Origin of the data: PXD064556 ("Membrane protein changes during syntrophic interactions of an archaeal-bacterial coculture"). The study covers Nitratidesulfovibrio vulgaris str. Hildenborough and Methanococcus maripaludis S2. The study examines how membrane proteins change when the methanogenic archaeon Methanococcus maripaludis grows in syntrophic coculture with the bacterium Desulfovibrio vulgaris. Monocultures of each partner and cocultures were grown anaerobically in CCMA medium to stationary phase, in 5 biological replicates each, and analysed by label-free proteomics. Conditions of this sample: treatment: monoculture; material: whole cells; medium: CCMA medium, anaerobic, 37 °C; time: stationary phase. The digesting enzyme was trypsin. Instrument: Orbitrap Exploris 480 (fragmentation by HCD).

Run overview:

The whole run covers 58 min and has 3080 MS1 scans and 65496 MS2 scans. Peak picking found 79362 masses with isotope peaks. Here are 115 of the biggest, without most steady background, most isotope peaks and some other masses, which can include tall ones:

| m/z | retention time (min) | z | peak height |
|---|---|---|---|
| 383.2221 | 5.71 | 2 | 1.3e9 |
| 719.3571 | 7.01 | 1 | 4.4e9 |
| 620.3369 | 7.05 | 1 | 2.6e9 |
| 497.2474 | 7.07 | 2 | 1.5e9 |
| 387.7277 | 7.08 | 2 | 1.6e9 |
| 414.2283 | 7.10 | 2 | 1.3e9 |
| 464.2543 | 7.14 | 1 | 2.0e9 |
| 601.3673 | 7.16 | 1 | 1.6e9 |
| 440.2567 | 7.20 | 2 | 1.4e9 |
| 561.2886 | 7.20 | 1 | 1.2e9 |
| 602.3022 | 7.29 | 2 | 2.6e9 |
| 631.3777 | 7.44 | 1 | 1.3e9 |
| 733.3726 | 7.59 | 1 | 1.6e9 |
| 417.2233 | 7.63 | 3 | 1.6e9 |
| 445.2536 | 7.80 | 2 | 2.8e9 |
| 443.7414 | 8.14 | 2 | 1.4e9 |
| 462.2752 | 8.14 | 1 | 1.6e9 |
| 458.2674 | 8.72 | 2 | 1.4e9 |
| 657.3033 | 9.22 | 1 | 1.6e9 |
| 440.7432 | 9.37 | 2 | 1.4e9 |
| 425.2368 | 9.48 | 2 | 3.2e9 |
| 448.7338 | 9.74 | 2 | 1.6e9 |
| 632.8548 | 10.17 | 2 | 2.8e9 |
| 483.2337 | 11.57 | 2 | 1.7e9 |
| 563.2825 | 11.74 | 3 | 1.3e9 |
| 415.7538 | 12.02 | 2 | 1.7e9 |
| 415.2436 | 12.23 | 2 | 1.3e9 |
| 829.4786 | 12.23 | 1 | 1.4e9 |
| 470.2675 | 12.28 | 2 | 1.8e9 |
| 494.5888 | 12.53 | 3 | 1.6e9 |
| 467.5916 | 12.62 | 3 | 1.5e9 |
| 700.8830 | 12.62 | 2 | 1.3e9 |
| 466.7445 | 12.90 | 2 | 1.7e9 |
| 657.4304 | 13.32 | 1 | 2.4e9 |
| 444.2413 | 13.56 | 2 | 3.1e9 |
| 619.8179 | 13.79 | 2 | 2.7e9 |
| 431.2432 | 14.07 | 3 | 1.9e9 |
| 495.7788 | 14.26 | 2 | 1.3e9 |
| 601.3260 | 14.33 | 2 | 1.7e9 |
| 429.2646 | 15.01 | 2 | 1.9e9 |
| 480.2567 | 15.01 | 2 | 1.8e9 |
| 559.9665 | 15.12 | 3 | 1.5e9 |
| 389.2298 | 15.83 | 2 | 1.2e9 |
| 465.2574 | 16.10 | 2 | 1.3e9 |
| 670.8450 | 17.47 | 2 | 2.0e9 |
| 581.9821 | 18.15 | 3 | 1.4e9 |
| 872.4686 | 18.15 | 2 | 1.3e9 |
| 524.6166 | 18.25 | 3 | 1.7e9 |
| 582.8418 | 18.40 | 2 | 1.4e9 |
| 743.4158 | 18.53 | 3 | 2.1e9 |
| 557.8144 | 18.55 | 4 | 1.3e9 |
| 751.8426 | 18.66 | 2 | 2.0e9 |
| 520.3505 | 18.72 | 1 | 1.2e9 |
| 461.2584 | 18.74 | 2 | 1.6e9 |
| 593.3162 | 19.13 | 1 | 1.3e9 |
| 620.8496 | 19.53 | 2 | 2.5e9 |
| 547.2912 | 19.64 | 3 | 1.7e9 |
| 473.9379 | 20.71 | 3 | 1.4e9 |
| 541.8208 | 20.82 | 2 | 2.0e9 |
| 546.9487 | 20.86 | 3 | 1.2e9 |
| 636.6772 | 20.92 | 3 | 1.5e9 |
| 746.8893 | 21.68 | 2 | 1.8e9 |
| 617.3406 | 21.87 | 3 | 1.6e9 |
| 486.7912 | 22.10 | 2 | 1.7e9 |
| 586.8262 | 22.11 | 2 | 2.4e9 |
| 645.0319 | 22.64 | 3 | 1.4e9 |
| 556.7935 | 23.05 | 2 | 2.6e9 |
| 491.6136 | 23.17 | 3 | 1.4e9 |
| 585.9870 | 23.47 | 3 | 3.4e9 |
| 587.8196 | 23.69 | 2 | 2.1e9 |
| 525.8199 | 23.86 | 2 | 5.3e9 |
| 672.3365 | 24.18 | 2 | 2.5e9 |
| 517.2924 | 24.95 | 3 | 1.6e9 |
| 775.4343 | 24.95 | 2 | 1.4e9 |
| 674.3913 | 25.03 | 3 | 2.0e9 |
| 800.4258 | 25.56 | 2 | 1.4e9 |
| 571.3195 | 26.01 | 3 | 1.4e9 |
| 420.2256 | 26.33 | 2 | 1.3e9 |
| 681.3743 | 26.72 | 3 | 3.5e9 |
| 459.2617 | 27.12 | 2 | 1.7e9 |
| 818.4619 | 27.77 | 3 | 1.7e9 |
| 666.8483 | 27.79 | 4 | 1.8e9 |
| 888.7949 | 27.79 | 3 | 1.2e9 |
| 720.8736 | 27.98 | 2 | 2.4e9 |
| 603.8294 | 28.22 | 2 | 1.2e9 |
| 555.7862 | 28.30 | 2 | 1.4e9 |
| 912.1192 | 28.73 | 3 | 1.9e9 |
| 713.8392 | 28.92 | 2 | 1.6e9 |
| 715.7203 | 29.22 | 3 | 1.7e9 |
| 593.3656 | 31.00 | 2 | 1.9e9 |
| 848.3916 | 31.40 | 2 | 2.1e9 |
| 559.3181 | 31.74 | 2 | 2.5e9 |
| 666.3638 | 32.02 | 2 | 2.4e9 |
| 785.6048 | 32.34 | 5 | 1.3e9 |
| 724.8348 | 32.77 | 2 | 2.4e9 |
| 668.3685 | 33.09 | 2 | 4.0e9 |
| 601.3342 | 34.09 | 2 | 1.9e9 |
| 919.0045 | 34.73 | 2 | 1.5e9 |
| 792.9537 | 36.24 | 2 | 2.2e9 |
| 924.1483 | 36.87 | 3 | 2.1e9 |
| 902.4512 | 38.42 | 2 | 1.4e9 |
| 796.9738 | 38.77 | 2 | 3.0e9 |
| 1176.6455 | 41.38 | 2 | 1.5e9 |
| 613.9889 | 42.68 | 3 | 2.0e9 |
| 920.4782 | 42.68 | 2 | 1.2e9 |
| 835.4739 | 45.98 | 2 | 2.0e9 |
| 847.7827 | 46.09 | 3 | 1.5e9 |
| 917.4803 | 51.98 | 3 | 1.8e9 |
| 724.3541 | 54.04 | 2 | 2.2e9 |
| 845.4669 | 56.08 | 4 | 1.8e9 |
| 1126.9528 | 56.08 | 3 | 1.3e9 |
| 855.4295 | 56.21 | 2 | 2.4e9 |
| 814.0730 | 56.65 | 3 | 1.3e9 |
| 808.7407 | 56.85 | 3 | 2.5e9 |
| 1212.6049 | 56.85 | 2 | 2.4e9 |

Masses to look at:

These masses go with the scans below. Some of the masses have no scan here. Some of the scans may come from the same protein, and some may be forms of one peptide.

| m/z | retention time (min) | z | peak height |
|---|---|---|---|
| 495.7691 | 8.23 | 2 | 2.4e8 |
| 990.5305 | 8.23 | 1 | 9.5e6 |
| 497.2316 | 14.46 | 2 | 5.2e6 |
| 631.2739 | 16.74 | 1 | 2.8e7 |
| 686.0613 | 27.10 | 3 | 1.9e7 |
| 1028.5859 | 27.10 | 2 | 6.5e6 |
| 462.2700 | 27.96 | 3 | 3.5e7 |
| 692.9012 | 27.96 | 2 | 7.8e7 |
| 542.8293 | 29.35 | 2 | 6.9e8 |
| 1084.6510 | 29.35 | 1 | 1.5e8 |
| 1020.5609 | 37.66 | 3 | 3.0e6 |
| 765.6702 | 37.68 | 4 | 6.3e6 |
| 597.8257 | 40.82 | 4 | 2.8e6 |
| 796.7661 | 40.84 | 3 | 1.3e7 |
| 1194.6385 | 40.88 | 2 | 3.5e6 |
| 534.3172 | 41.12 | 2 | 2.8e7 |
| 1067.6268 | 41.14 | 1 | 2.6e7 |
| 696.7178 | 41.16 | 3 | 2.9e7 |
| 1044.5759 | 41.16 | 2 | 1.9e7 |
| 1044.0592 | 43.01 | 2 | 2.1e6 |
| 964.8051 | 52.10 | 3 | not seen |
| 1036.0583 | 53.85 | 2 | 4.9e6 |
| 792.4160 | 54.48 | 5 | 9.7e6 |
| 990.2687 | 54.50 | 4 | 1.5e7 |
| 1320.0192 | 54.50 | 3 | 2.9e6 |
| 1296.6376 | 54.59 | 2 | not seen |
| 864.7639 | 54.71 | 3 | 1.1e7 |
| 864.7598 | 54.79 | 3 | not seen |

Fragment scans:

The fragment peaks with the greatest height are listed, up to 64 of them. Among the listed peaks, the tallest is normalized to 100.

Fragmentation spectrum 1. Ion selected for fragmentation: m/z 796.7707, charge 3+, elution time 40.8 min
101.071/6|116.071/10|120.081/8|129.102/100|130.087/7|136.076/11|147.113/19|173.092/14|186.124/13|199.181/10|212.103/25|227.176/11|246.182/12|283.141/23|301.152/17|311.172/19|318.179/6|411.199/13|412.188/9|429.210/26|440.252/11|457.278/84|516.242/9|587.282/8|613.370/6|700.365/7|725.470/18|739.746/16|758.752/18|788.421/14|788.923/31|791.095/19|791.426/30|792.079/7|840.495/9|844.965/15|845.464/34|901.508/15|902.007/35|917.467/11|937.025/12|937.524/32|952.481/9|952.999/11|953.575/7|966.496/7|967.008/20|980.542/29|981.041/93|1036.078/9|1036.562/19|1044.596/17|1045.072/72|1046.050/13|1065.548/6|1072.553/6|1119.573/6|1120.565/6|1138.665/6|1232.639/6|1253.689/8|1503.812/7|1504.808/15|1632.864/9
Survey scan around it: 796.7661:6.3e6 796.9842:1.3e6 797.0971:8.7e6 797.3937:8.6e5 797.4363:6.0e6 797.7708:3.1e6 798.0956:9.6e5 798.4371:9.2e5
Labelled peaks:
129.102,y1-H2O
457.278,y4
791.426,parent-NH3^3 13C
980.542,y18^2
429.210,b4
283.141,b3-H2O
791.095,parent-NH3^3
311.172,int. VPN
147.113,y1
301.152,b3
901.508,y16^2
844.965,y15^2
788.421,y14^2
411.199,b4-H2O
937.025,y17^2
246.182,y2
440.252,y4-NH3
136.076,imm. Y
412.188,b4-NH3
516.242,b5
587.282,b6
700.365,b7
130.087,y1-NH3
613.370,y6
101.071,imm. Q
What it could be:
* DGKQSAIIGNILRDMYGVPNVK	very likely
From: Small ribosomal subunit protein uS15 (rps15, Q6LWX5)

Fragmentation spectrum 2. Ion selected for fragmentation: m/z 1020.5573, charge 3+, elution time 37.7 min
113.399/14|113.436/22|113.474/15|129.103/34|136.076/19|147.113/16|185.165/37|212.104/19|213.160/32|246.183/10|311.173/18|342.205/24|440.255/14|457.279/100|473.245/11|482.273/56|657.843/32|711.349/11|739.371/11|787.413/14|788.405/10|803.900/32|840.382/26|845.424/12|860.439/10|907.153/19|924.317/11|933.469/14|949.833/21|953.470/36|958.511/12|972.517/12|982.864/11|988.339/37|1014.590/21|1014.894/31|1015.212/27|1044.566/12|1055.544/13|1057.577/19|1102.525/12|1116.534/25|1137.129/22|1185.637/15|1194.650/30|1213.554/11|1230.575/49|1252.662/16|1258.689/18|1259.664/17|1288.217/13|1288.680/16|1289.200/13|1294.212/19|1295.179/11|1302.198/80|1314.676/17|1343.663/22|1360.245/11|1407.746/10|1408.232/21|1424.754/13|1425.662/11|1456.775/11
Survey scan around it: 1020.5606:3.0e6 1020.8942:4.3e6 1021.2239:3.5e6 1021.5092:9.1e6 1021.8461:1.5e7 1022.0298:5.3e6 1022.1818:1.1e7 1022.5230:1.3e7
Relative to scan 1, the neutral mass is about 671.36 Da heavier. Recurring here: scan 1's y1, y2 and y4. Moved by the same mass: that scan's b3 to 972.517 (b9 here).
Labelled peaks:
457.279,y4
1302.198,b24^2
185.165,a2
129.103,y1-H2O
213.160,b2
1014.894,parent-NH3^3
1194.650,y22^2
342.205,b3
1137.129,y21^2
949.833,y26^3
212.104,int. PN
136.076,imm. Y
1294.212,y24^2
1258.689,y23^2
311.173,int. VPN
147.113,y1
1252.662,b23^2
1185.637,y22-H2O^2
787.413,b7
440.255,y4-NH3
1044.566,y19^2
972.517,b9
982.864,y27^3
473.245,b4
1407.746,b26^2
246.183,y2
What it could be:
* IVEMAKDGKQSAIIGNILRDMYGVPNVK	very likely
From: Small ribosomal subunit protein uS15 (rps15, Q6LWX5)
Probable co-eluting peptide: IVSMGNKIDVQEYELLNYLENDPHTK (3+), giving y4 482.273, y6 711.349, y8 953.470, b9 958.511, b10 1057.577, y9 1116.534, y10 1230.575, b12 1314.676, y11 1343.663

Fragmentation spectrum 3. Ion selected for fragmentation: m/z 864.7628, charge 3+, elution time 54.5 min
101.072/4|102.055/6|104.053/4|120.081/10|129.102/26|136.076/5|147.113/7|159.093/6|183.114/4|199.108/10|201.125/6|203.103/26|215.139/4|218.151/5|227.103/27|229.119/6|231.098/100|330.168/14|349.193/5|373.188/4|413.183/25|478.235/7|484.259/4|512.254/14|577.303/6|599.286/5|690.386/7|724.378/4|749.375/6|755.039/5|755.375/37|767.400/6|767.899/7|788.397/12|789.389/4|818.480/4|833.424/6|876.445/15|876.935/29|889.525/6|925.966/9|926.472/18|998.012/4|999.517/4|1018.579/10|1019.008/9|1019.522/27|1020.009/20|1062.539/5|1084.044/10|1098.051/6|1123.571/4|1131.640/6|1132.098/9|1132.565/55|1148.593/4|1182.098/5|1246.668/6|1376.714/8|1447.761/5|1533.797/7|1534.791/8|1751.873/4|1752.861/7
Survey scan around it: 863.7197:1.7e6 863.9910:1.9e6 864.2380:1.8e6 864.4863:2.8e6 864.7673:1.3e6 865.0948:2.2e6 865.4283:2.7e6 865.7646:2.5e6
Labelled peaks:
231.098,b2
129.102,y1-H2O
203.103,a2
413.183,int. PEW
926.472,y17^2 13C
876.445,y16^2
512.254,int. VPEW
330.168,b3
1018.579,y9
925.966,y17^2
1019.008,y18^2
1534.791,y14 13C
147.113,y1
690.386,y6
478.235,y4
767.899,y14^2 13C
1533.797,y14
767.400,y14^2
159.093,imm. W
577.303,y5
201.125,y2-NH3
889.525,y8
1131.640,y10
1246.668,y11
102.055,imm. E
349.193,y3
755.039,y20^3
599.286,int. PEWVS
218.151,y2
818.480,y7
104.053,imm. M
1751.873,y16
373.188,int. WVS
What it could be:
* TEVPEWVSMSAEDIEAKIVEMAK	near certain
From: Small ribosomal subunit protein uS15 (rps15, Q6LWX5)

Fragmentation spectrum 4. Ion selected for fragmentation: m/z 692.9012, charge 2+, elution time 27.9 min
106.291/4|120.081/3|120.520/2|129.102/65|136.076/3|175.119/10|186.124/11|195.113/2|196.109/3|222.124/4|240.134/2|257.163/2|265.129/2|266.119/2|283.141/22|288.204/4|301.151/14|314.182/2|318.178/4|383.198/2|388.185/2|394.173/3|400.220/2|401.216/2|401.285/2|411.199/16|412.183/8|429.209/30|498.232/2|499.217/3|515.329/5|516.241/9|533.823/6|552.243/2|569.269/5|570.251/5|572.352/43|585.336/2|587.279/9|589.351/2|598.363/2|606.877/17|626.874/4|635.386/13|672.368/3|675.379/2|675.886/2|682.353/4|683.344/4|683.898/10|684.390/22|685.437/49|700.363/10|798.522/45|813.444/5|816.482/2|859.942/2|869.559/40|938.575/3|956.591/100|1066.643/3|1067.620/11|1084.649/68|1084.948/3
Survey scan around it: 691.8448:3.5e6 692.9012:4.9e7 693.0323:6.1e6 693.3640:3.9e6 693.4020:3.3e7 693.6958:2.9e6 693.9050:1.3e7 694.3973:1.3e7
Compared with scan 1, this peptide measures about 1003.50 Da lighter. Shared peaks include that scan's b3, b4, b5, b6 and b7.
Labelled peaks:
956.591,y9
1084.649,y10
685.437,y6
798.522,y7
572.352,y5
869.559,y8
429.209,b4
283.141,b3-H2O
684.390,parent-NH3^2
606.877,y11^2
411.199,b4-H2O
301.151,b3
635.386,y12^2
186.124,int. GK
1067.620,y10-NH3
700.363,b7
175.119,y1
683.898,parent-H2O^2
516.241,b5
587.279,b6
412.183,b4-NH3
533.823,y10-H2O^2
515.329,y4
570.251,b6-NH3
813.444,b8
569.269,b6-H2O
682.353,b7-H2O
626.874,y12-NH3^2
288.204,y2
683.344,b7-NH3
938.575,y9-H2O
1066.643,y10-H2O
672.368,a7
499.217,b5-NH3
314.182,int. GKQ
400.220,int. QSAI
498.232,b5-H2O
598.363,y11-NH3^2
401.285,y3
401.216,a4
257.163,int. KQ
What it could be:
* DGKQSAIIGNILR	near certain
From: Small ribosomal subunit protein uS15 (rps15, Q6LWX5)

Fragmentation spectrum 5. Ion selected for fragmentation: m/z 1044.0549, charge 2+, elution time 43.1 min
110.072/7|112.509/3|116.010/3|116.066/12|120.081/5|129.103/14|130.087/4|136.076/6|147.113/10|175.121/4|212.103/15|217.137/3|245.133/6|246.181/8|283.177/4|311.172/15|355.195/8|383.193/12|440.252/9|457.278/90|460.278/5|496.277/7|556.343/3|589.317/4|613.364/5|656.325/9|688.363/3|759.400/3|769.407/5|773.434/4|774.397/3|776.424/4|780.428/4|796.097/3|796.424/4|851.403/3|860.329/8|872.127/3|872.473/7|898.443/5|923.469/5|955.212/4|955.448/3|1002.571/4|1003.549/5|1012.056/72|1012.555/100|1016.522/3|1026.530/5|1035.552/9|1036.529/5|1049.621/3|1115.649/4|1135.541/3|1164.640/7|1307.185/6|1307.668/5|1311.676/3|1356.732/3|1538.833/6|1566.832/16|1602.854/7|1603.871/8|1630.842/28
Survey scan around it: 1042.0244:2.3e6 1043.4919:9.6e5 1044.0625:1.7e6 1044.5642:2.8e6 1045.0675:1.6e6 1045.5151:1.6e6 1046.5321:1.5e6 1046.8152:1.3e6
Compared with scan 1, this peptide measures about 301.20 Da lighter. Recurring here: scan 1's y1, y2, y4 and y6.
Labelled peaks:
1012.555,parent-CH4SO^2 13C
457.278,y4
1012.056,parent-CH4SO^2
1630.842,b15
1566.832,b15-CH4SO
311.172,int. VPN
129.103,y1-H2O
383.193,b4
147.113,y1
440.252,y4-NH3
1035.552,parent-NH3^2
355.195,a4
246.181,y2
496.277,b5
1164.640,b11
136.076,imm. Y
1307.668,y11
613.364,y6
923.469,y8
780.428,b8
796.424,y14^2
776.424,y7
130.087,y1-NH3
556.343,y5
1049.621,b10
1311.676,b12
759.400,y7-NH3
What it could be:
* [Gln->pyro-Glu]-QSAIIGNILRDM[Oxidation]YGVPNVK	near certain
From: Small ribosomal subunit protein uS15 (rps15, Q6LWX5)

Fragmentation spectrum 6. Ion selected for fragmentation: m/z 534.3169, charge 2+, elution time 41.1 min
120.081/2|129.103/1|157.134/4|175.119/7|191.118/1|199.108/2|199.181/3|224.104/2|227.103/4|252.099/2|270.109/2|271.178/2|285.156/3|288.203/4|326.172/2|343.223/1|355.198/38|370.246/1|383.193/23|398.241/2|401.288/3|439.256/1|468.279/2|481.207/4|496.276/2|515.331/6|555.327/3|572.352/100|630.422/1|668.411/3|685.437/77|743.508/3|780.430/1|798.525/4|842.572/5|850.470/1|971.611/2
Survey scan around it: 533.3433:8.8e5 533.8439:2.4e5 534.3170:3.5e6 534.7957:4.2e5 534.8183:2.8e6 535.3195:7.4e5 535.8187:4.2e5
Relative to scan 4, the neutral mass is about 317.17 Da lighter. Recurring here: scan 4's y1, y2, y3, y4, y5, y6 and y7. Moved by the same mass: scan 4's b6 to 270.109 (b3 here), b7 to 383.193 (b4 here), b8 to 496.276 (b5 here).
Labelled peaks:
572.352,y5
685.437,y6
355.198,a4
383.193,b4
175.119,y1
515.331,y4
288.203,y2
798.525,y7
401.288,y3
285.156,int. IGN
555.327,y5-NH3
668.411,y6-NH3
271.178,y2-NH3
496.276,b5
398.241,int. IIGN
270.109,b3
468.279,a5
252.099,b3-H2O
343.223,y6^2
780.430,b8
What it could be:
* [Gln->pyro-Glu]-QSAIIGNILR	near certain
From: Small ribosomal subunit protein uS15 (rps15, Q6LWX5)

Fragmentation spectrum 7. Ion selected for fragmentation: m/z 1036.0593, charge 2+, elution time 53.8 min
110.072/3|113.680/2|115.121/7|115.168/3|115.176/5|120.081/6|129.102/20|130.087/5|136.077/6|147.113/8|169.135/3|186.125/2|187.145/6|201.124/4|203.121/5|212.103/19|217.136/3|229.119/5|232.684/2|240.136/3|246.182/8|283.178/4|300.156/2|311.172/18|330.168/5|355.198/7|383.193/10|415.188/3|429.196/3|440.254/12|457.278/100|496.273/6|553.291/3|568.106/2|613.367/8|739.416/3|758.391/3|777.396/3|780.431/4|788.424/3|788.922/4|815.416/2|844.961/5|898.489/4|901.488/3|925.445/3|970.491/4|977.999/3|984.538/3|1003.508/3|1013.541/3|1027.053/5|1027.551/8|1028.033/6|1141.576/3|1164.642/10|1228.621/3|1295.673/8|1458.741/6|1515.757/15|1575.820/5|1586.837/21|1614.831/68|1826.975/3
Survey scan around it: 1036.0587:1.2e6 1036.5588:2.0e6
Compared with scan 5, the neutral mass is about 15.99 Da lighter. Recurring here: scan 5's b4, b5, b8, b11, y1, y2, y4 and y6. Shifted by that mass, divided by the ion's charge: that scan's b12 to 1295.673, b15 to 1614.831, y14^2 to 788.424.
Labelled peaks:
457.278,y4
1614.831,b15
1586.837,a15
129.102,y1-H2O
212.103,int. PN
311.172,int. VPN
1515.757,b14
440.254,y4-NH3
1164.642,b11
383.193,b4
147.113,y1
1295.673,b12
1027.551,parent-NH3^2
613.367,y6
246.182,y2
355.198,a4
136.077,imm. Y
496.273,b5
1458.741,b13
1575.820,y14
844.961,y15^2
130.087,y1-NH3
1027.053,parent-H2O^2
788.922,y14^2 13C
780.431,b8
788.424,y14^2
901.488,y16^2
758.391,b14^2
553.291,b6
What it could be:
* [Gln->pyro-Glu]-QSAIIGNILRDMYGVPNVK	near certain
From: Small ribosomal subunit protein uS15 (rps15, Q6LWX5)

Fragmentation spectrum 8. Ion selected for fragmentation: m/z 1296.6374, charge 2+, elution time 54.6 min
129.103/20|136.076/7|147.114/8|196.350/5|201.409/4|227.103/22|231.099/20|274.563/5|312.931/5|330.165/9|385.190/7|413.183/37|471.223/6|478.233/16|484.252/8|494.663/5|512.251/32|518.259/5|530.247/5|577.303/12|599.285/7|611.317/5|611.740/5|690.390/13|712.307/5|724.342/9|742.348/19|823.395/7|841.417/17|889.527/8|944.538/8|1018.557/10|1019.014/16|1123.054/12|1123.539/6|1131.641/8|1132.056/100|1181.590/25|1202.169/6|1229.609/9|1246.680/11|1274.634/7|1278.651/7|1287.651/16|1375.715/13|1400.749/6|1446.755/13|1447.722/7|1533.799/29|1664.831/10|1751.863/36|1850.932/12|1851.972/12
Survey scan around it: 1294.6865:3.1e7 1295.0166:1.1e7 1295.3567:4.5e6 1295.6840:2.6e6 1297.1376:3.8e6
The same neutral mass as scan 3, at another charge and at about the same time. The peaks in common include that scan's y6, y8, y9, y10, y11, y14, y16 and y18^2.
Labelled peaks:
1132.056,y20^2
413.183,int. PEW
1751.863,y16
512.251,int. VPEW
1533.799,y14
1181.590,y21^2
227.103,int. PE
129.103,y1-H2O
231.099,b2
742.348,b6
841.417,b7
1287.651,parent-H2O^2
1019.014,y18^2
478.233,y4
1446.755,y13
1375.715,y12
690.390,y6
1850.932,y17
1123.054,y20-H2O^2
577.303,y5
1246.680,y11
1664.831,y15
1018.557,y9
724.342,b6-H2O
330.165,b3
889.527,y8
1131.641,y10
147.114,y1
599.285,int. PEWVS
823.395,b7-H2O
1123.539,y20-NH3^2
What it could be:
* TEVPEWVSMSAEDIEAKIVEMAK	near certain
From: Small ribosomal subunit protein uS15 (rps15, Q6LWX5)

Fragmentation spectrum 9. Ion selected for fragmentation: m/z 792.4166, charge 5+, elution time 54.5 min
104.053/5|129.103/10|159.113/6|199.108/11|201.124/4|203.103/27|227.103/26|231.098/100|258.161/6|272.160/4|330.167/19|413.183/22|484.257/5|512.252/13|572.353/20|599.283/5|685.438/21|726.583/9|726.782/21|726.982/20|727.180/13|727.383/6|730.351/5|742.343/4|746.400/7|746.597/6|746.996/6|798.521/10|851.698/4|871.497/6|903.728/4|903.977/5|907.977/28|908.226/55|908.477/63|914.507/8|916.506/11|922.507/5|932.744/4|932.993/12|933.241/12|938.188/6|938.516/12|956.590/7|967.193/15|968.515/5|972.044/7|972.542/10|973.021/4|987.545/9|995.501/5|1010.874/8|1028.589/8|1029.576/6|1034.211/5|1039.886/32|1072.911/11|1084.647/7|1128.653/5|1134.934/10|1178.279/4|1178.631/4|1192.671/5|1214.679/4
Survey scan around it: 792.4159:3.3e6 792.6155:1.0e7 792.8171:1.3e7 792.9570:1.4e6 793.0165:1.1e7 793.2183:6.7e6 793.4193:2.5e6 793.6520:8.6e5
Relative to scan 8, the neutral mass is about 1365.79 Da heavier. Shared peaks include scan 8's b2, b3 and b6.
Labelled peaks:
231.098,b2
1039.886,y29^3
203.103,a2
227.103,int. PE
413.183,int. PEW
685.438,y6
726.782,y33^5 13C
572.353,y5
726.982,y33^5 13C2
330.167,b3
967.193,y27^3
512.252,int. VPEW
727.180,y33^5 13C3
938.516,y26^3 13C
199.108,int. PE-CO
1072.911,y30^3
798.521,y7
972.542,y18^2 13C
1134.934,y31^3
726.583,y33^5
914.507,y25^3
1010.874,y28^3
1028.589,y19^2
956.590,y9
972.044,y18^2
1084.647,y10
746.400,y34^5
871.497,y24^3
938.188,y26^3
746.597,y34^5 13C
104.053,imm. M
922.507,y17^2
599.283,int. PEWVS
1192.671,y22^2
742.343,b6
272.160,int. SAI
What it could be:
* TEVPEWVSMSAEDIEAKIVEMAKDGKQSAIIGNILR	near certain
From: Small ribosomal subunit protein uS15 (rps15, Q6LWX5)

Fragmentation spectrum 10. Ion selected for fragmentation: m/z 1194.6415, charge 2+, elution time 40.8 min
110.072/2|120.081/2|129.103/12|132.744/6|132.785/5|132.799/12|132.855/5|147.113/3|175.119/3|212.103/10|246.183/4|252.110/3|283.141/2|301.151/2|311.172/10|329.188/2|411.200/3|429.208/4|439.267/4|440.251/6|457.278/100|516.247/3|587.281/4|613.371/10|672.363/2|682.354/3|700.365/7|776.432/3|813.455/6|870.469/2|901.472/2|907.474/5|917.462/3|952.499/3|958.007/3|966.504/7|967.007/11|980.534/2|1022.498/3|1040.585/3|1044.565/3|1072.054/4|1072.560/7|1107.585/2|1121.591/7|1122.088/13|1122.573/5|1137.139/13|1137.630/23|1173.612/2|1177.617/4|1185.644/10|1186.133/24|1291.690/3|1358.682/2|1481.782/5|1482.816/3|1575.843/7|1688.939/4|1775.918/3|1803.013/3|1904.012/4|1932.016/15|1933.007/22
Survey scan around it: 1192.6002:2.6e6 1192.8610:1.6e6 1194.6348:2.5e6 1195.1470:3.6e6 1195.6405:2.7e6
The same neutral mass as scan 1, at another charge and at about the same time. Shared peaks include scan 1's b5, b6, b7, y1, y2, y4, y6 and y18^2.
Labelled peaks:
457.278,y4
1186.133,parent-NH3^2
1933.007,b18 13C
1932.016,b18
1122.088,b21^2 13C
1137.139,y21^2
129.103,y1-H2O
967.007,b18^2 13C
311.172,int. VPN
212.103,int. PN
1185.644,parent-H2O^2
613.371,y6
966.504,b18^2
1072.560,b20^2 13C
700.365,b7
1575.843,y14
1121.591,b21^2
813.455,b8
440.251,y4-NH3
907.474,y8
1481.782,b14
1904.012,a18
587.281,b6
429.208,b4
1688.939,y15
1072.054,b20^2
439.267,y4-H2O
246.183,y2
147.113,y1
1291.690,y11
776.432,y7
682.354,b7-H2O
1044.565,y19^2
411.200,b4-H2O
1022.498,y9
516.247,b5
1775.918,b16
958.007,b18-NH3^2
980.534,y18^2
301.151,b3
283.141,b3-H2O
870.469,b9
What it could be:
* DGKQSAIIGNILRDMYGVPNVK	near certain
From: Small ribosomal subunit protein uS15 (rps15, Q6LWX5)

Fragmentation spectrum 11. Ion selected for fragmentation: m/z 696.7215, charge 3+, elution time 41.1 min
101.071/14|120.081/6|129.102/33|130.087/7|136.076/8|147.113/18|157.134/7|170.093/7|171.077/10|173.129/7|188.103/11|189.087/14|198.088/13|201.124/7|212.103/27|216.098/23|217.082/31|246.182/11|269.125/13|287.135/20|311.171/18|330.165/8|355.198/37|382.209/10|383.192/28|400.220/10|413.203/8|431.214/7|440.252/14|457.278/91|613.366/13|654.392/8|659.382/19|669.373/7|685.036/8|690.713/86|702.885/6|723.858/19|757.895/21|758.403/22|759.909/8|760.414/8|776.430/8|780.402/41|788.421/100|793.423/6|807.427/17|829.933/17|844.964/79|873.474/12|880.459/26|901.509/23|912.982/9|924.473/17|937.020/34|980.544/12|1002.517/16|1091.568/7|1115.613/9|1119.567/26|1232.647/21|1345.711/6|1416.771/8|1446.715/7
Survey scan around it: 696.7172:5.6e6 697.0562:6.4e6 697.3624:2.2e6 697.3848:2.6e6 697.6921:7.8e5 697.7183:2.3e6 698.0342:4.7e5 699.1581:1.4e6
Compared with scan 7, the neutral mass is about 17.04 Da heavier. Shared peaks include scan 7's y1, y2, y4, y6, y14^2 and y15^2.
Labelled peaks:
788.421,y14^2
457.278,y4
690.713,parent-H2O^3
844.964,y15^2
937.020,y17^2
129.102,y1-H2O
383.192,b4-NH3
212.103,int. PN
216.098,b2
901.509,y16^2
758.403,b14-H2O^2 13C
757.895,b14-H2O^2
287.135,b3
311.171,int. VPN
147.113,y1
807.427,b15-H2O^2
440.252,y4-NH3
101.071,a1
269.125,b3-H2O
613.366,y6
198.088,b2-H2O
980.544,y18^2
246.182,y2
188.103,a2
382.209,b4-H2O
400.220,b4
912.982,b17-H2O^2
760.414,y13^2 13C
776.430,y7
136.076,imm. Y
759.909,y13^2
130.087,y1-NH3
702.885,y12^2
What it could be:
* QSAIIGNILRDMYGVPNVK	very likely
From: Small ribosomal subunit protein uS15 (rps15, Q6LWX5)

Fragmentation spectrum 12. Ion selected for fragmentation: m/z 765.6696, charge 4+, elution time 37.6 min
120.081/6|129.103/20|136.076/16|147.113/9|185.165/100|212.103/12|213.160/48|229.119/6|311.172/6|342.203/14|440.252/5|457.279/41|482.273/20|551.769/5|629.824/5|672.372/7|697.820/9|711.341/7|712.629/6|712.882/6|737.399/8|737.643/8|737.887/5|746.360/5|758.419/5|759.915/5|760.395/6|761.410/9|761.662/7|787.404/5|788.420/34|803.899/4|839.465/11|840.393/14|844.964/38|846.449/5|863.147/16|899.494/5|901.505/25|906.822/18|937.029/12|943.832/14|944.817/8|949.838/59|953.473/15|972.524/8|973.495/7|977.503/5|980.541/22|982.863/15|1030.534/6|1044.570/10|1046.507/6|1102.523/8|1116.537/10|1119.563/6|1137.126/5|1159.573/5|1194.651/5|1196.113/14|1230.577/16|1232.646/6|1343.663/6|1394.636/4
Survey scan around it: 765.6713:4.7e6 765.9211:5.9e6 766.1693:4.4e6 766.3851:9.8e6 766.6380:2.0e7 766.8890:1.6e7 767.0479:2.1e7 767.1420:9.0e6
The same neutral mass as scan 2, in a different charge state and at about the same time. Shared peaks include scan 2's b9, y1, y4, y19^2, y21^2, y22^2, y26^3 and y27^3.
Labelled peaks:
185.165,a2
949.838,y26^3
213.160,b2
457.279,y4
844.964,y15^2
788.420,y14^2
901.505,y16^2
980.541,y18^2
129.103,y1-H2O
906.822,y25^3
136.076,imm. Y
863.147,y24^3
982.863,y27^3
342.203,b3
937.029,y17^2
212.103,int. PN
839.465,y23^3
1044.570,y19^2
147.113,y1
761.410,parent-NH3^4
737.643,y27^4 13C
972.524,b9
737.399,y27^4
761.662,parent-NH3^4 13C
672.372,b6
311.172,int. VPN
712.882,y26^4 13C
712.629,y26^4
229.119,int. VE
787.404,b7
759.915,y13^2
629.824,b12^2
758.419,y21^3
440.252,y4-NH3
1194.651,y22^2
1137.126,y21^2
What it could be:
* IVEMAKDGKQSAIIGNILRDMYGVPNVK	near certain
From: Small ribosomal subunit protein uS15 (rps15, Q6LWX5)
Probable co-eluting peptide: IVSMGNKIDVQEYELLNYLENDPHTK (4+), giving y4 482.273, y6 711.341, y7 840.393, y8 953.473, y9 1116.537, y10 1230.577, y11 1343.663

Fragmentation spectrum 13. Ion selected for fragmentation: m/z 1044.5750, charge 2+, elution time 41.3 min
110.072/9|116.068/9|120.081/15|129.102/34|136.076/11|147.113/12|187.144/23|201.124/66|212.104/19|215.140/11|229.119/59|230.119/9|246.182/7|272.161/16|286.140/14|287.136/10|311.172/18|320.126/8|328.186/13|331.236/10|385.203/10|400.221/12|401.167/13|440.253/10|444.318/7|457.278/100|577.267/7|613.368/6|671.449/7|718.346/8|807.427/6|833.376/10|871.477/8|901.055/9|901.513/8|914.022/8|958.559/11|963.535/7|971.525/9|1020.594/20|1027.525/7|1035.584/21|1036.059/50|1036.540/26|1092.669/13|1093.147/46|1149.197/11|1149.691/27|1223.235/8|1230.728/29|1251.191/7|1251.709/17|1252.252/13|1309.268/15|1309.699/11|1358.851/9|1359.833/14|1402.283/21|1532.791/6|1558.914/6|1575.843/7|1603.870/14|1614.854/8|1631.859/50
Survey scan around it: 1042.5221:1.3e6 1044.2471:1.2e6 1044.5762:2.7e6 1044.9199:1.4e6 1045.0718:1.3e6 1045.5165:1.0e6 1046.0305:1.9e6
The same neutral mass as scan 11, at another charge and at about the same time. Shared peaks include that scan's b3, b4, y1, y2, y4, y6 and y16^2.
Labelled peaks:
457.278,y4
1036.059,parent-NH3^2
1631.859,b15
129.102,y1-H2O
311.172,int. VPN
272.161,int. SAI
1603.870,a15
400.221,b4
147.113,y1
136.076,imm. Y
287.136,b3
440.253,y4-NH3
971.525,b18^2
1614.854,b15-NH3
901.513,y16^2
246.182,y2
1575.843,y14
807.427,b15-H2O^2
613.368,y6
1532.791,b14
What it could be:
* QSAIIGNILRDMYGVPNVK	very likely
From: Small ribosomal subunit protein uS15 (rps15, Q6LWX5)

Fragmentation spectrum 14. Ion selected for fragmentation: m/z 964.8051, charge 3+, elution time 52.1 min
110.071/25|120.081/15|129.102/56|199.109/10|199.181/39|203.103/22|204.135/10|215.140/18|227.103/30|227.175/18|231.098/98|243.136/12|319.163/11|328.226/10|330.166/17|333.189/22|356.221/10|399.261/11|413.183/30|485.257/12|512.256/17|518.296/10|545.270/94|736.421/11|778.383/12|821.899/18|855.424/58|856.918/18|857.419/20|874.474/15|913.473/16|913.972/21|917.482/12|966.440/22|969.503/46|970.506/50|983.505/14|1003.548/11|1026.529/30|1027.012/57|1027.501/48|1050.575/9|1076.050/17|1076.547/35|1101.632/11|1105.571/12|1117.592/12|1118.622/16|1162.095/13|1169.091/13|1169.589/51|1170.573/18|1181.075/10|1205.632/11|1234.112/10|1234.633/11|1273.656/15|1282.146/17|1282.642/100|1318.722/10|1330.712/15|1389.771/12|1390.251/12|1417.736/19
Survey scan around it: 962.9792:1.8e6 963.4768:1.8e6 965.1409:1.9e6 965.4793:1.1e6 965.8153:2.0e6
Compared with scan 3, the neutral mass is about 300.13 Da heavier. Shared peaks include scan 3's b2 and b3. Shifted by that mass, divided by the ion's charge: scan 3's y7 to 1118.622 (y10 here), y9 to 1318.722 (y12 here), y14^2 to 917.482 (y17^2 here), y16^2 to 1026.529 (y19^2 here), y17^2 to 1076.050 (y20^2 here).
Labelled peaks:
231.098,b2
129.102,y1-H2O
1076.547,y20^2 13C
1026.529,y19^2
203.103,a2
1076.050,y20^2
330.166,b3
1282.146,y23^2
1118.622,y10
1169.091,y21^2
778.383,y7
917.482,y17^2
319.163,y3
1318.722,y12
518.296,y5
204.135,y2
What it could be:
* TEVPEWVSMSAEDIEAKIVEMAKDGK	very likely
From: Small ribosomal subunit protein uS15 (rps15, Q6LWX5)

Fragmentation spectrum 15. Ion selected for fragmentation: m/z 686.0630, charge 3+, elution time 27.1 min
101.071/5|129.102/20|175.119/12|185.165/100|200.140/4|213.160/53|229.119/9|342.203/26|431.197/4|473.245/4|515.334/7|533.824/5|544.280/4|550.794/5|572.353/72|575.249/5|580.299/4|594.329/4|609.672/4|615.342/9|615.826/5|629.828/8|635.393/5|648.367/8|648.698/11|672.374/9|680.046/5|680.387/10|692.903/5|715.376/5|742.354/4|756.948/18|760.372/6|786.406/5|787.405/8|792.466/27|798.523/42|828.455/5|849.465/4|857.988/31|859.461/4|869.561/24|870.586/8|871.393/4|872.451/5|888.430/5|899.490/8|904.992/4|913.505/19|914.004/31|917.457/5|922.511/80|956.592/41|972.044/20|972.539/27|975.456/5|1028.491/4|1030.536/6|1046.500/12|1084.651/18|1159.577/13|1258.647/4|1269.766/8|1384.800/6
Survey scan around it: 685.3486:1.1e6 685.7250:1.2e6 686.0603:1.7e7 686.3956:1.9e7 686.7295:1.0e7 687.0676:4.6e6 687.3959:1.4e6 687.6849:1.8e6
Against scan 4, this peptide measures about 671.38 Da heavier. The peaks in common include that scan's y1, y4, y5, y7, y8, y9, y10 and y12^2. Moved by the same mass: that scan's b6 to 1258.647 (b12 here).
Labelled peaks:
185.165,a2
922.511,y17^2
572.353,y5
213.160,b2
798.523,y7
956.592,y9
857.988,y16^2
914.004,y17-NH3^2
972.539,y18^2 13C
792.466,y15^2
342.203,b3
869.561,y8
972.044,y18^2
913.505,y17-H2O^2
1084.651,y10
756.948,y14^2
175.119,y1
648.698,y18^3 13C
680.387,parent-NH3^3
229.119,int. VE
672.374,b6
615.342,y17^3
1269.766,y12
787.405,b7
629.828,b12^2
648.367,y18^3
515.334,y4
1384.800,y13
692.903,y13^2
101.071,imm. Q
533.824,y10-H2O^2
635.393,y12^2
550.794,b10^2
1258.647,b12
544.280,b5
200.140,int. AK
473.245,b4
431.197,int. VEMA
What it could be:
* IVEMAKDGKQSAIIGNILR	near certain
From: Small ribosomal subunit protein uS15 (rps15, Q6LWX5)

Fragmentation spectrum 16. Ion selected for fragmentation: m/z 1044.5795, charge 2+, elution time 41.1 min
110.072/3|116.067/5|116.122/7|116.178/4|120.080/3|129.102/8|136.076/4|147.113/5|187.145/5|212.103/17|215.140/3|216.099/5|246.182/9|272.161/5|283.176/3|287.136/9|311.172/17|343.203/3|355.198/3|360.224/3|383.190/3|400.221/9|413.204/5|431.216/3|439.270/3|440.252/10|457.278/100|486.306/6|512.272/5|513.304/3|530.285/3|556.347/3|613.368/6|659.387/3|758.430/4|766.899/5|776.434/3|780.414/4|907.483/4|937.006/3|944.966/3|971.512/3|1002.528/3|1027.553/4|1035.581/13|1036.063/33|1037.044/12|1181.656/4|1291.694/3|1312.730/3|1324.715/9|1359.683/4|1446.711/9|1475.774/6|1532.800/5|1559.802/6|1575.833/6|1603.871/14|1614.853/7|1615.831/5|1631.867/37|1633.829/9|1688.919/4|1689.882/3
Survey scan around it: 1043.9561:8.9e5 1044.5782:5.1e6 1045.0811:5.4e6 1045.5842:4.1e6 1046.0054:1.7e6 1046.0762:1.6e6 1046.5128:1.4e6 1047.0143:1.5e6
Same neutral mass as scan 11, in a different charge state and at about the same time. Recurring here: that scan's b2, b3, b4, y1, y2, y4, y6 and y7.
Labelled peaks:
457.278,y4
1631.867,b15
1036.063,parent-NH3^2
212.103,int. PN
311.172,int. VPN
1603.871,a15
440.252,y4-NH3
287.136,b3
400.221,b4
246.182,y2
129.102,y1-H2O
1614.853,b15-NH3
613.368,y6
1575.833,y14
1475.774,b13
216.099,b2
147.113,y1
272.161,int. SAI
766.899,b14^2
1532.800,b14
1181.656,b11
1688.919,y15
907.483,y8
136.076,imm. Y
343.203,y3-NH3
360.224,y3
439.270,y4-H2O
776.434,y7
513.304,b5
556.347,y5
383.190,b4-NH3
971.512,b18^2
1291.694,y11
What it could be:
* QSAIIGNILRDMYGVPNVK	very likely
From: Small ribosomal subunit protein uS15 (rps15, Q6LWX5)

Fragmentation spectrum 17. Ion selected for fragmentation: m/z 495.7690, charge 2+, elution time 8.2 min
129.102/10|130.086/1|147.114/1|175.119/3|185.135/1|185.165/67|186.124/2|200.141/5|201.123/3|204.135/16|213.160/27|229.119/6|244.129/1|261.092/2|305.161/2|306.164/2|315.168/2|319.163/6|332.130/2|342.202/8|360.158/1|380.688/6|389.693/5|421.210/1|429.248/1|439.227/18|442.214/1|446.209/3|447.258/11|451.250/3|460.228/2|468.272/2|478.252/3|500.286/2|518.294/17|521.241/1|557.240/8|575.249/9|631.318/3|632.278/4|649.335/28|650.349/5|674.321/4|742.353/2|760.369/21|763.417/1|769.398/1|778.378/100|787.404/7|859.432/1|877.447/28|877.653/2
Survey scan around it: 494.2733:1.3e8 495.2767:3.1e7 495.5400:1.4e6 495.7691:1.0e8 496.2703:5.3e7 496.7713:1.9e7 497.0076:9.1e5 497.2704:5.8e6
Against scan 15, this peptide measures about 1065.64 Da lighter. Recurring here: scan 15's b2, b3 and b7. Moved by the same mass, divided by the ion's charge: scan 15's y13 to 319.163 (y3 here), y17^2 to 389.693 (y7^2 here), y18^2 to 439.227 (y8^2 here).
Labelled peaks:
778.378,y7
185.165,a2
877.447,y8
649.335,y6
213.160,b2
760.369,y7-H2O
439.227,y8^2
518.294,y5
204.135,y2
447.258,y4
129.102,y1-H2O
342.202,b3
787.404,b7
319.163,y3
380.688,y7-H2O^2
229.119,int. VE
200.141,int. AK
389.693,y7^2
446.209,int. MAKD
201.123,int. VE-CO
332.130,int. EMA
500.286,y5-H2O
186.124,y2-H2O
261.092,int. EM
315.168,int. AKD
859.432,y8-H2O
429.248,y4-H2O
360.158,int. VEM
130.086,y1-NH3
244.129,int. KD
147.114,y1
769.398,b7-H2O
What it could be:
* IVEMAKDGK	near certain
From: Small ribosomal subunit protein uS15 (rps15, Q6LWX5)

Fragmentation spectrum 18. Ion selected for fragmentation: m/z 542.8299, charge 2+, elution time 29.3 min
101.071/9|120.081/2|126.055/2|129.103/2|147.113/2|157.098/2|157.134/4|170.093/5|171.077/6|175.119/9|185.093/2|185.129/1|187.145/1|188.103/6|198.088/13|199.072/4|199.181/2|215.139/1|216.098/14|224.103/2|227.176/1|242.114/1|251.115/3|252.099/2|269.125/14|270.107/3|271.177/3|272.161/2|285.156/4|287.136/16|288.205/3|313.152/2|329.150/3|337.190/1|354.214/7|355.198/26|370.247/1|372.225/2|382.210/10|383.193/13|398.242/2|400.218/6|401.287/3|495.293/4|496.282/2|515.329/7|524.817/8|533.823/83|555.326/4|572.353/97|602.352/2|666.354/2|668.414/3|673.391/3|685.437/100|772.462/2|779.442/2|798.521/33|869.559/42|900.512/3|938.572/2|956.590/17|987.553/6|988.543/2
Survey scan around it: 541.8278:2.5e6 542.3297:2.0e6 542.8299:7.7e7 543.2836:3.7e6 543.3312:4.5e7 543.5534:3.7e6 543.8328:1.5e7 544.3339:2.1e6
Compared with scan 6, the neutral mass is about 17.03 Da heavier. Recurring here: that scan's y1, y2, y3, y4, y5, y6 and y7. Moved by the same mass: scan 6's b3 to 287.136, b4 to 400.218.
Labelled peaks:
685.437,y6
572.353,y5
533.823,parent-H2O^2
869.559,y8
798.521,y7
956.590,y9
287.136,b3
216.098,b2
269.125,b3-H2O
198.088,b2-H2O
383.193,b4-NH3
382.210,b4-H2O
101.071,a1
175.119,y1
515.329,y4
188.103,a2
400.218,b4
157.134,int. AI-CO
285.156,int. IGN
199.072,b2-NH3
495.293,b5-H2O
555.326,y5-NH3
288.205,y2
668.414,y6-NH3
270.107,b3-NH3
401.287,y3
271.177,y2-NH3
199.181,int. II-CO
398.242,int. IIGN
938.572,y9-H2O
372.225,a4
779.442,b8-H2O
496.282,b5-NH3
666.354,b7-H2O
272.161,int. SAI
185.129,int. AI
227.176,int. II
What it could be:
* QSAIIGNILR	near certain
From: Small ribosomal subunit protein uS15 (rps15, Q6LWX5)

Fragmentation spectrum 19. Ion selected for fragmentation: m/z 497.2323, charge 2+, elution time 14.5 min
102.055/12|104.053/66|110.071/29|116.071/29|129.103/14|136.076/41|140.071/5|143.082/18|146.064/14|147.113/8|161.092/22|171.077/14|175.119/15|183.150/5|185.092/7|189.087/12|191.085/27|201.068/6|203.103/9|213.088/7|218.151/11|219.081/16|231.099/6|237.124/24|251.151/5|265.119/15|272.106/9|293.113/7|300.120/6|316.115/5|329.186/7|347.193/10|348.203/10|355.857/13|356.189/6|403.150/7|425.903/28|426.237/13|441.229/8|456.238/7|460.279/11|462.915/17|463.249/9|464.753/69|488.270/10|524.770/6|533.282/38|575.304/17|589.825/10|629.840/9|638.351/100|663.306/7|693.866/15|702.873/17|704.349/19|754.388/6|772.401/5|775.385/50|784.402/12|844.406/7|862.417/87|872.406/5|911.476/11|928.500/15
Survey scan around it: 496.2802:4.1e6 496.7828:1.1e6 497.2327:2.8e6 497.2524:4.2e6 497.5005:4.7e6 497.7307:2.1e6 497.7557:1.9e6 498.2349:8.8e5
Labelled peaks:
862.417,y8
104.053,imm. M
775.385,y7
191.085,a2
704.349,y6
575.304,y5
219.081,b2
129.103,y1-H2O
102.055,imm. E
218.151,y2
460.279,y4
347.193,y3
272.106,b3-H2O
147.113,y1
844.406,y8-H2O
329.186,y3-H2O
403.150,int. SAED
201.068,b2-H2O
316.115,int. AED
What it could be:
* MSAEDIEAK	near certain
From: Small ribosomal subunit protein uS15 (rps15, Q6LWX5)

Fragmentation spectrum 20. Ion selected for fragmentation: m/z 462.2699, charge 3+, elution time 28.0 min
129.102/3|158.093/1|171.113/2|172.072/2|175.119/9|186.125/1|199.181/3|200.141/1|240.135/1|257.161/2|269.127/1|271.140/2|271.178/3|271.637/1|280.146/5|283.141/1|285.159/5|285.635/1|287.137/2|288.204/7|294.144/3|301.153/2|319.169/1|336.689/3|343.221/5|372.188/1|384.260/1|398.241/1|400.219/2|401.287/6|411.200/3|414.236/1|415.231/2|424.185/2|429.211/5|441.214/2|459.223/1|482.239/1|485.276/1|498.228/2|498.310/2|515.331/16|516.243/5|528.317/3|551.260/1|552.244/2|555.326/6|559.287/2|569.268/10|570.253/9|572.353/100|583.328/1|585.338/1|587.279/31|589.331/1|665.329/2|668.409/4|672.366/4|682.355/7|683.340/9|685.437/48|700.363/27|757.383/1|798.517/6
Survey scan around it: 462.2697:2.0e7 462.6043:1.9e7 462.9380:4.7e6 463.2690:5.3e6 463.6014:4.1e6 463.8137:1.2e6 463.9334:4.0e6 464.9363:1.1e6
The same neutral mass as scan 4, in a different charge state and at about the same time. The peaks in common include scan 4's b7, y1, y2, y3, y4, y5, y6 and y7.
Labelled peaks:
572.353,y5
685.437,y6
587.279,b6
700.363,b7
515.331,y4
569.268,b6-H2O
683.340,b7-NH3
570.253,b6-NH3
175.119,y1
288.204,y2
682.355,b7-H2O
555.326,y5-NH3
798.517,y7
401.287,y3
285.159,int. IGN
516.243,b5
429.211,b4
343.221,y6^2
668.409,y6-NH3
672.366,a7
271.178,y2-NH3
411.200,b4-H2O
294.144,b6^2
301.153,b3
415.231,int. KQSA
559.287,a6
172.072,int. GN
287.137,int. QSA
171.113,int. IG
400.219,int. QSAI
498.228,b5-H2O
257.161,int. KQ
498.310,y4-NH3
186.125,int. GK
283.141,b3-H2O
269.127,int. QSA-H2O
398.241,int. IIGN
384.260,y3-NH3
158.093,y1-NH3
What it could be:
* DGKQSAIIGNILR	near certain
From: Small ribosomal subunit protein uS15 (rps15, Q6LWX5)

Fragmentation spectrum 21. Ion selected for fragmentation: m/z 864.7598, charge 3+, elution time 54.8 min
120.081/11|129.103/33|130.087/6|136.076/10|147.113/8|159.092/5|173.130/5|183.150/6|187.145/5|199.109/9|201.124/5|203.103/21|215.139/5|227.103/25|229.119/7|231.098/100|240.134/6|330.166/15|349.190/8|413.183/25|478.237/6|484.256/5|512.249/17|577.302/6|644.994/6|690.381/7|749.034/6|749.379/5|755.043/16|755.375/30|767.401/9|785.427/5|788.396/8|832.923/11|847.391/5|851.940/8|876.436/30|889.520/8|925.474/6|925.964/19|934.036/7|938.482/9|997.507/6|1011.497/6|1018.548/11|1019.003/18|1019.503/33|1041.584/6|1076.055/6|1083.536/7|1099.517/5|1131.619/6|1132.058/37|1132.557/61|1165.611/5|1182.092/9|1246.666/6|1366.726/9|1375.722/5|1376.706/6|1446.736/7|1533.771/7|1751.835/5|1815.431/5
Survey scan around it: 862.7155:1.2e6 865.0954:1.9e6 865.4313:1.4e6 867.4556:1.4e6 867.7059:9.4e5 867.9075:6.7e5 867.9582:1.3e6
The same neutral mass as scan 8, in a different charge state and at about the same time. Recurring here: scan 8's y9, y11, y12, y13, y14, y16, y18^2 and y20^2.
Labelled peaks:
231.098,b2
1132.557,y20^2 13C
1132.058,y20^2
1019.503,y18^2 13C
129.103,y1-H2O
876.436,y16^2
755.375,y20^3 13C
413.183,int. PEW
227.103,int. PE
203.103,a2
925.964,y17^2
1019.003,y18^2
512.249,int. VPEW
755.043,y20^3
330.166,b3
832.923,y15^2
1018.548,y9
767.401,y14^2
199.109,int. PE-CO
889.520,y8
349.190,y3
147.113,y1
1446.736,y13
229.119,int. EV
1083.536,y19^2
690.381,y6
1533.771,y14
577.302,y5
478.237,y4
1246.666,y11
130.087,y1-NH3
1375.722,y12
159.092,imm. W
1751.835,y16
201.124,y2-NH3
What it could be:
* TEVPEWVSMSAEDIEAKIVEMAK	near certain
From: Small ribosomal subunit protein uS15 (rps15, Q6LWX5)

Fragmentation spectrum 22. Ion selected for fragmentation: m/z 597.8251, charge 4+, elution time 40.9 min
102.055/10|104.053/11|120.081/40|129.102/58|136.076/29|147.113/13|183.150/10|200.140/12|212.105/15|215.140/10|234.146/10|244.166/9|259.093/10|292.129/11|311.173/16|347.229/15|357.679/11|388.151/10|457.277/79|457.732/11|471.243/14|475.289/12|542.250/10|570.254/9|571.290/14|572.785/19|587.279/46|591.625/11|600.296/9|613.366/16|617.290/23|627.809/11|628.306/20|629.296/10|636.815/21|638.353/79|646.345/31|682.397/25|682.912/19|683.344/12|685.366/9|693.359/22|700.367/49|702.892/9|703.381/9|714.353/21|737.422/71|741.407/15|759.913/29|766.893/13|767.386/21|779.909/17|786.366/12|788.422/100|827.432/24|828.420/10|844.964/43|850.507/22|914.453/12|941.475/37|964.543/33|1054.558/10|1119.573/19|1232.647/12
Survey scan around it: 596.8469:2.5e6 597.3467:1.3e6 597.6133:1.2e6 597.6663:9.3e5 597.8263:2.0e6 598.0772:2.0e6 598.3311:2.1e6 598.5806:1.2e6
The same neutral mass as scan 10, at another charge and at about the same time. Recurring here: scan 10's b6, b7, y1, y4 and y6.
Labelled peaks:
788.422,y14^2
457.277,y4
129.102,y1-H2O
700.367,b7
587.279,b6
844.964,y15^2
646.345,y11^2
136.076,imm. Y
759.913,y13^2
779.909,y14-NH3^2
311.173,int. VPN
613.366,y6
741.407,b14^2
147.113,y1
683.344,b7-NH3
104.053,imm. M
570.254,b6-NH3
702.892,y12^2
What it could be:
* DGKQSAIIGNILRDMYGVPNVK	very likely
From: Small ribosomal subunit protein uS15 (rps15, Q6LWX5)
Probable co-eluting peptide: IKEMDPLNIVYQLSK (3+), giving y2 234.146, y3 347.229, y4 475.289, y5 638.353, b6 714.353, y6 737.422, b7 827.432, y7 850.507, b8 941.475, y8 964.543, b9 1054.558

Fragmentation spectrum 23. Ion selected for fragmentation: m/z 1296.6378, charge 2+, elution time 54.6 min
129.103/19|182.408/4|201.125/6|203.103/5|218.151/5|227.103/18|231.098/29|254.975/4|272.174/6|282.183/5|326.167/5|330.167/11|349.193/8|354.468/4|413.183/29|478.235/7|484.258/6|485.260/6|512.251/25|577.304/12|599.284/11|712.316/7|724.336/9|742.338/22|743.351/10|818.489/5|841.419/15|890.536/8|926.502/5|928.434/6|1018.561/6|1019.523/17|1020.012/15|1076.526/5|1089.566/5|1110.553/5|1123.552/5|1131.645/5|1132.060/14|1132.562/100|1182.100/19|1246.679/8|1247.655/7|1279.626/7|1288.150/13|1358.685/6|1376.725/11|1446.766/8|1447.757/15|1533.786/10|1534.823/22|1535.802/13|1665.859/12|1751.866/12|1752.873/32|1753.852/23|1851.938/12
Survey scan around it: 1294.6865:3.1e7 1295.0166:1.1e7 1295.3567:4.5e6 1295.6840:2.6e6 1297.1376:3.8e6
The same precursor as scan 8 and at about the same time. Recurring here: that scan's y5, y9, y10, y11, y13, y14, y16 and y20^2.
Labelled peaks:
231.098,b2
413.183,int. PEW
512.251,int. VPEW
742.338,b6
129.103,y1-H2O
841.419,b7
1132.060,y20^2
1751.866,y16
577.304,y5
330.167,b3
599.284,int. PEWVS
1533.786,y14
724.336,b6-H2O
349.193,y3
1446.766,y13
1246.679,y11
478.235,y4
1018.561,y9
928.434,b8
1358.685,y12-NH3
201.125,y2-NH3
203.103,a2
218.151,y2
1131.645,y10
1123.552,y20-NH3^2
818.489,y7
What it could be:
* TEVPEWVSMSAEDIEAKIVEMAK	near certain
From: Small ribosomal subunit protein uS15 (rps15, Q6LWX5)

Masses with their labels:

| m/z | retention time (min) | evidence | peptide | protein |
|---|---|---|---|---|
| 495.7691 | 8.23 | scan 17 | IVEMAKDGK | rps15 |
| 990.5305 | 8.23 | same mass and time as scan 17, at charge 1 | IVEMAKDGK | rps15 |
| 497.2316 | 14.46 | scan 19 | MSAEDIEAK | rps15 |
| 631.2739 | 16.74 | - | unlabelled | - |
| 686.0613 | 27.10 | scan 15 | IVEMAKDGKQSAIIGNILR | rps15 |
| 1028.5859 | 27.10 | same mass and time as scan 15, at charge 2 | IVEMAKDGKQSAIIGNILR | rps15 |
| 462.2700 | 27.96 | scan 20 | DGKQSAIIGNILR | rps15 |
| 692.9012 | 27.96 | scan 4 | DGKQSAIIGNILR | rps15 |
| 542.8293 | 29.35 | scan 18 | QSAIIGNILR | rps15 |
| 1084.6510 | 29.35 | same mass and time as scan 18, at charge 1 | QSAIIGNILR | rps15 |
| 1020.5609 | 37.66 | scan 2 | IVEMAKDGKQSAIIGNILRDMYGVPNVK | rps15 |
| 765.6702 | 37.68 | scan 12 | IVEMAKDGKQSAIIGNILRDMYGVPNVK | rps15 |
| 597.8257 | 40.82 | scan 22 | DGKQSAIIGNILRDMYGVPNVK | rps15 |
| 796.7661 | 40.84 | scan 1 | DGKQSAIIGNILRDMYGVPNVK | rps15 |
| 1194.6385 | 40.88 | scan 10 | DGKQSAIIGNILRDMYGVPNVK | rps15 |
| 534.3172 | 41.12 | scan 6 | [Gln->pyro-Glu]-QSAIIGNILR | rps15 |
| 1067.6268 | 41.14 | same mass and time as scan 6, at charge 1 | [Gln->pyro-Glu]-QSAIIGNILR | rps15 |
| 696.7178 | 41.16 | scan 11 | QSAIIGNILRDMYGVPNVK | rps15 |
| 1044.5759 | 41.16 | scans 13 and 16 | QSAIIGNILRDMYGVPNVK | rps15 |
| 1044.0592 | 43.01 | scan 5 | [Gln->pyro-Glu]-QSAIIGNILRDM[Oxidation]YGVPNVK | rps15 |
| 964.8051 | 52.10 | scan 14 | TEVPEWVSMSAEDIEAKIVEMAKDGK | rps15 |
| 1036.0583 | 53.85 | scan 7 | [Gln->pyro-Glu]-QSAIIGNILRDMYGVPNVK | rps15 |
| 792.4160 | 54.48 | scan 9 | TEVPEWVSMSAEDIEAKIVEMAKDGKQSAIIGNILR | rps15 |
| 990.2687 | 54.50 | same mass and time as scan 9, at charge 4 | TEVPEWVSMSAEDIEAKIVEMAKDGKQSAIIGNILR | rps15 |
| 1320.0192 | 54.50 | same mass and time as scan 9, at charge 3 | TEVPEWVSMSAEDIEAKIVEMAKDGKQSAIIGNILR | rps15 |
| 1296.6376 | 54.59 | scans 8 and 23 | TEVPEWVSMSAEDIEAKIVEMAK | rps15 |
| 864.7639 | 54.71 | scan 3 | TEVPEWVSMSAEDIEAKIVEMAK | rps15 |
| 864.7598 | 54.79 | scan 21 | TEVPEWVSMSAEDIEAKIVEMAK | rps15 |

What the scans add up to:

- Scans 1, 2, 3, 4, 5, 6, 7, 8, 9, 10, 11, 12, 13, 14, 15, 16, 17, 18, 19, 20, 21, 22 and 23: 11 peptides of Small ribosomal subunit protein uS15 (rps15, Q6LWX5). These scans cover residues 20-64 of its 151 residues.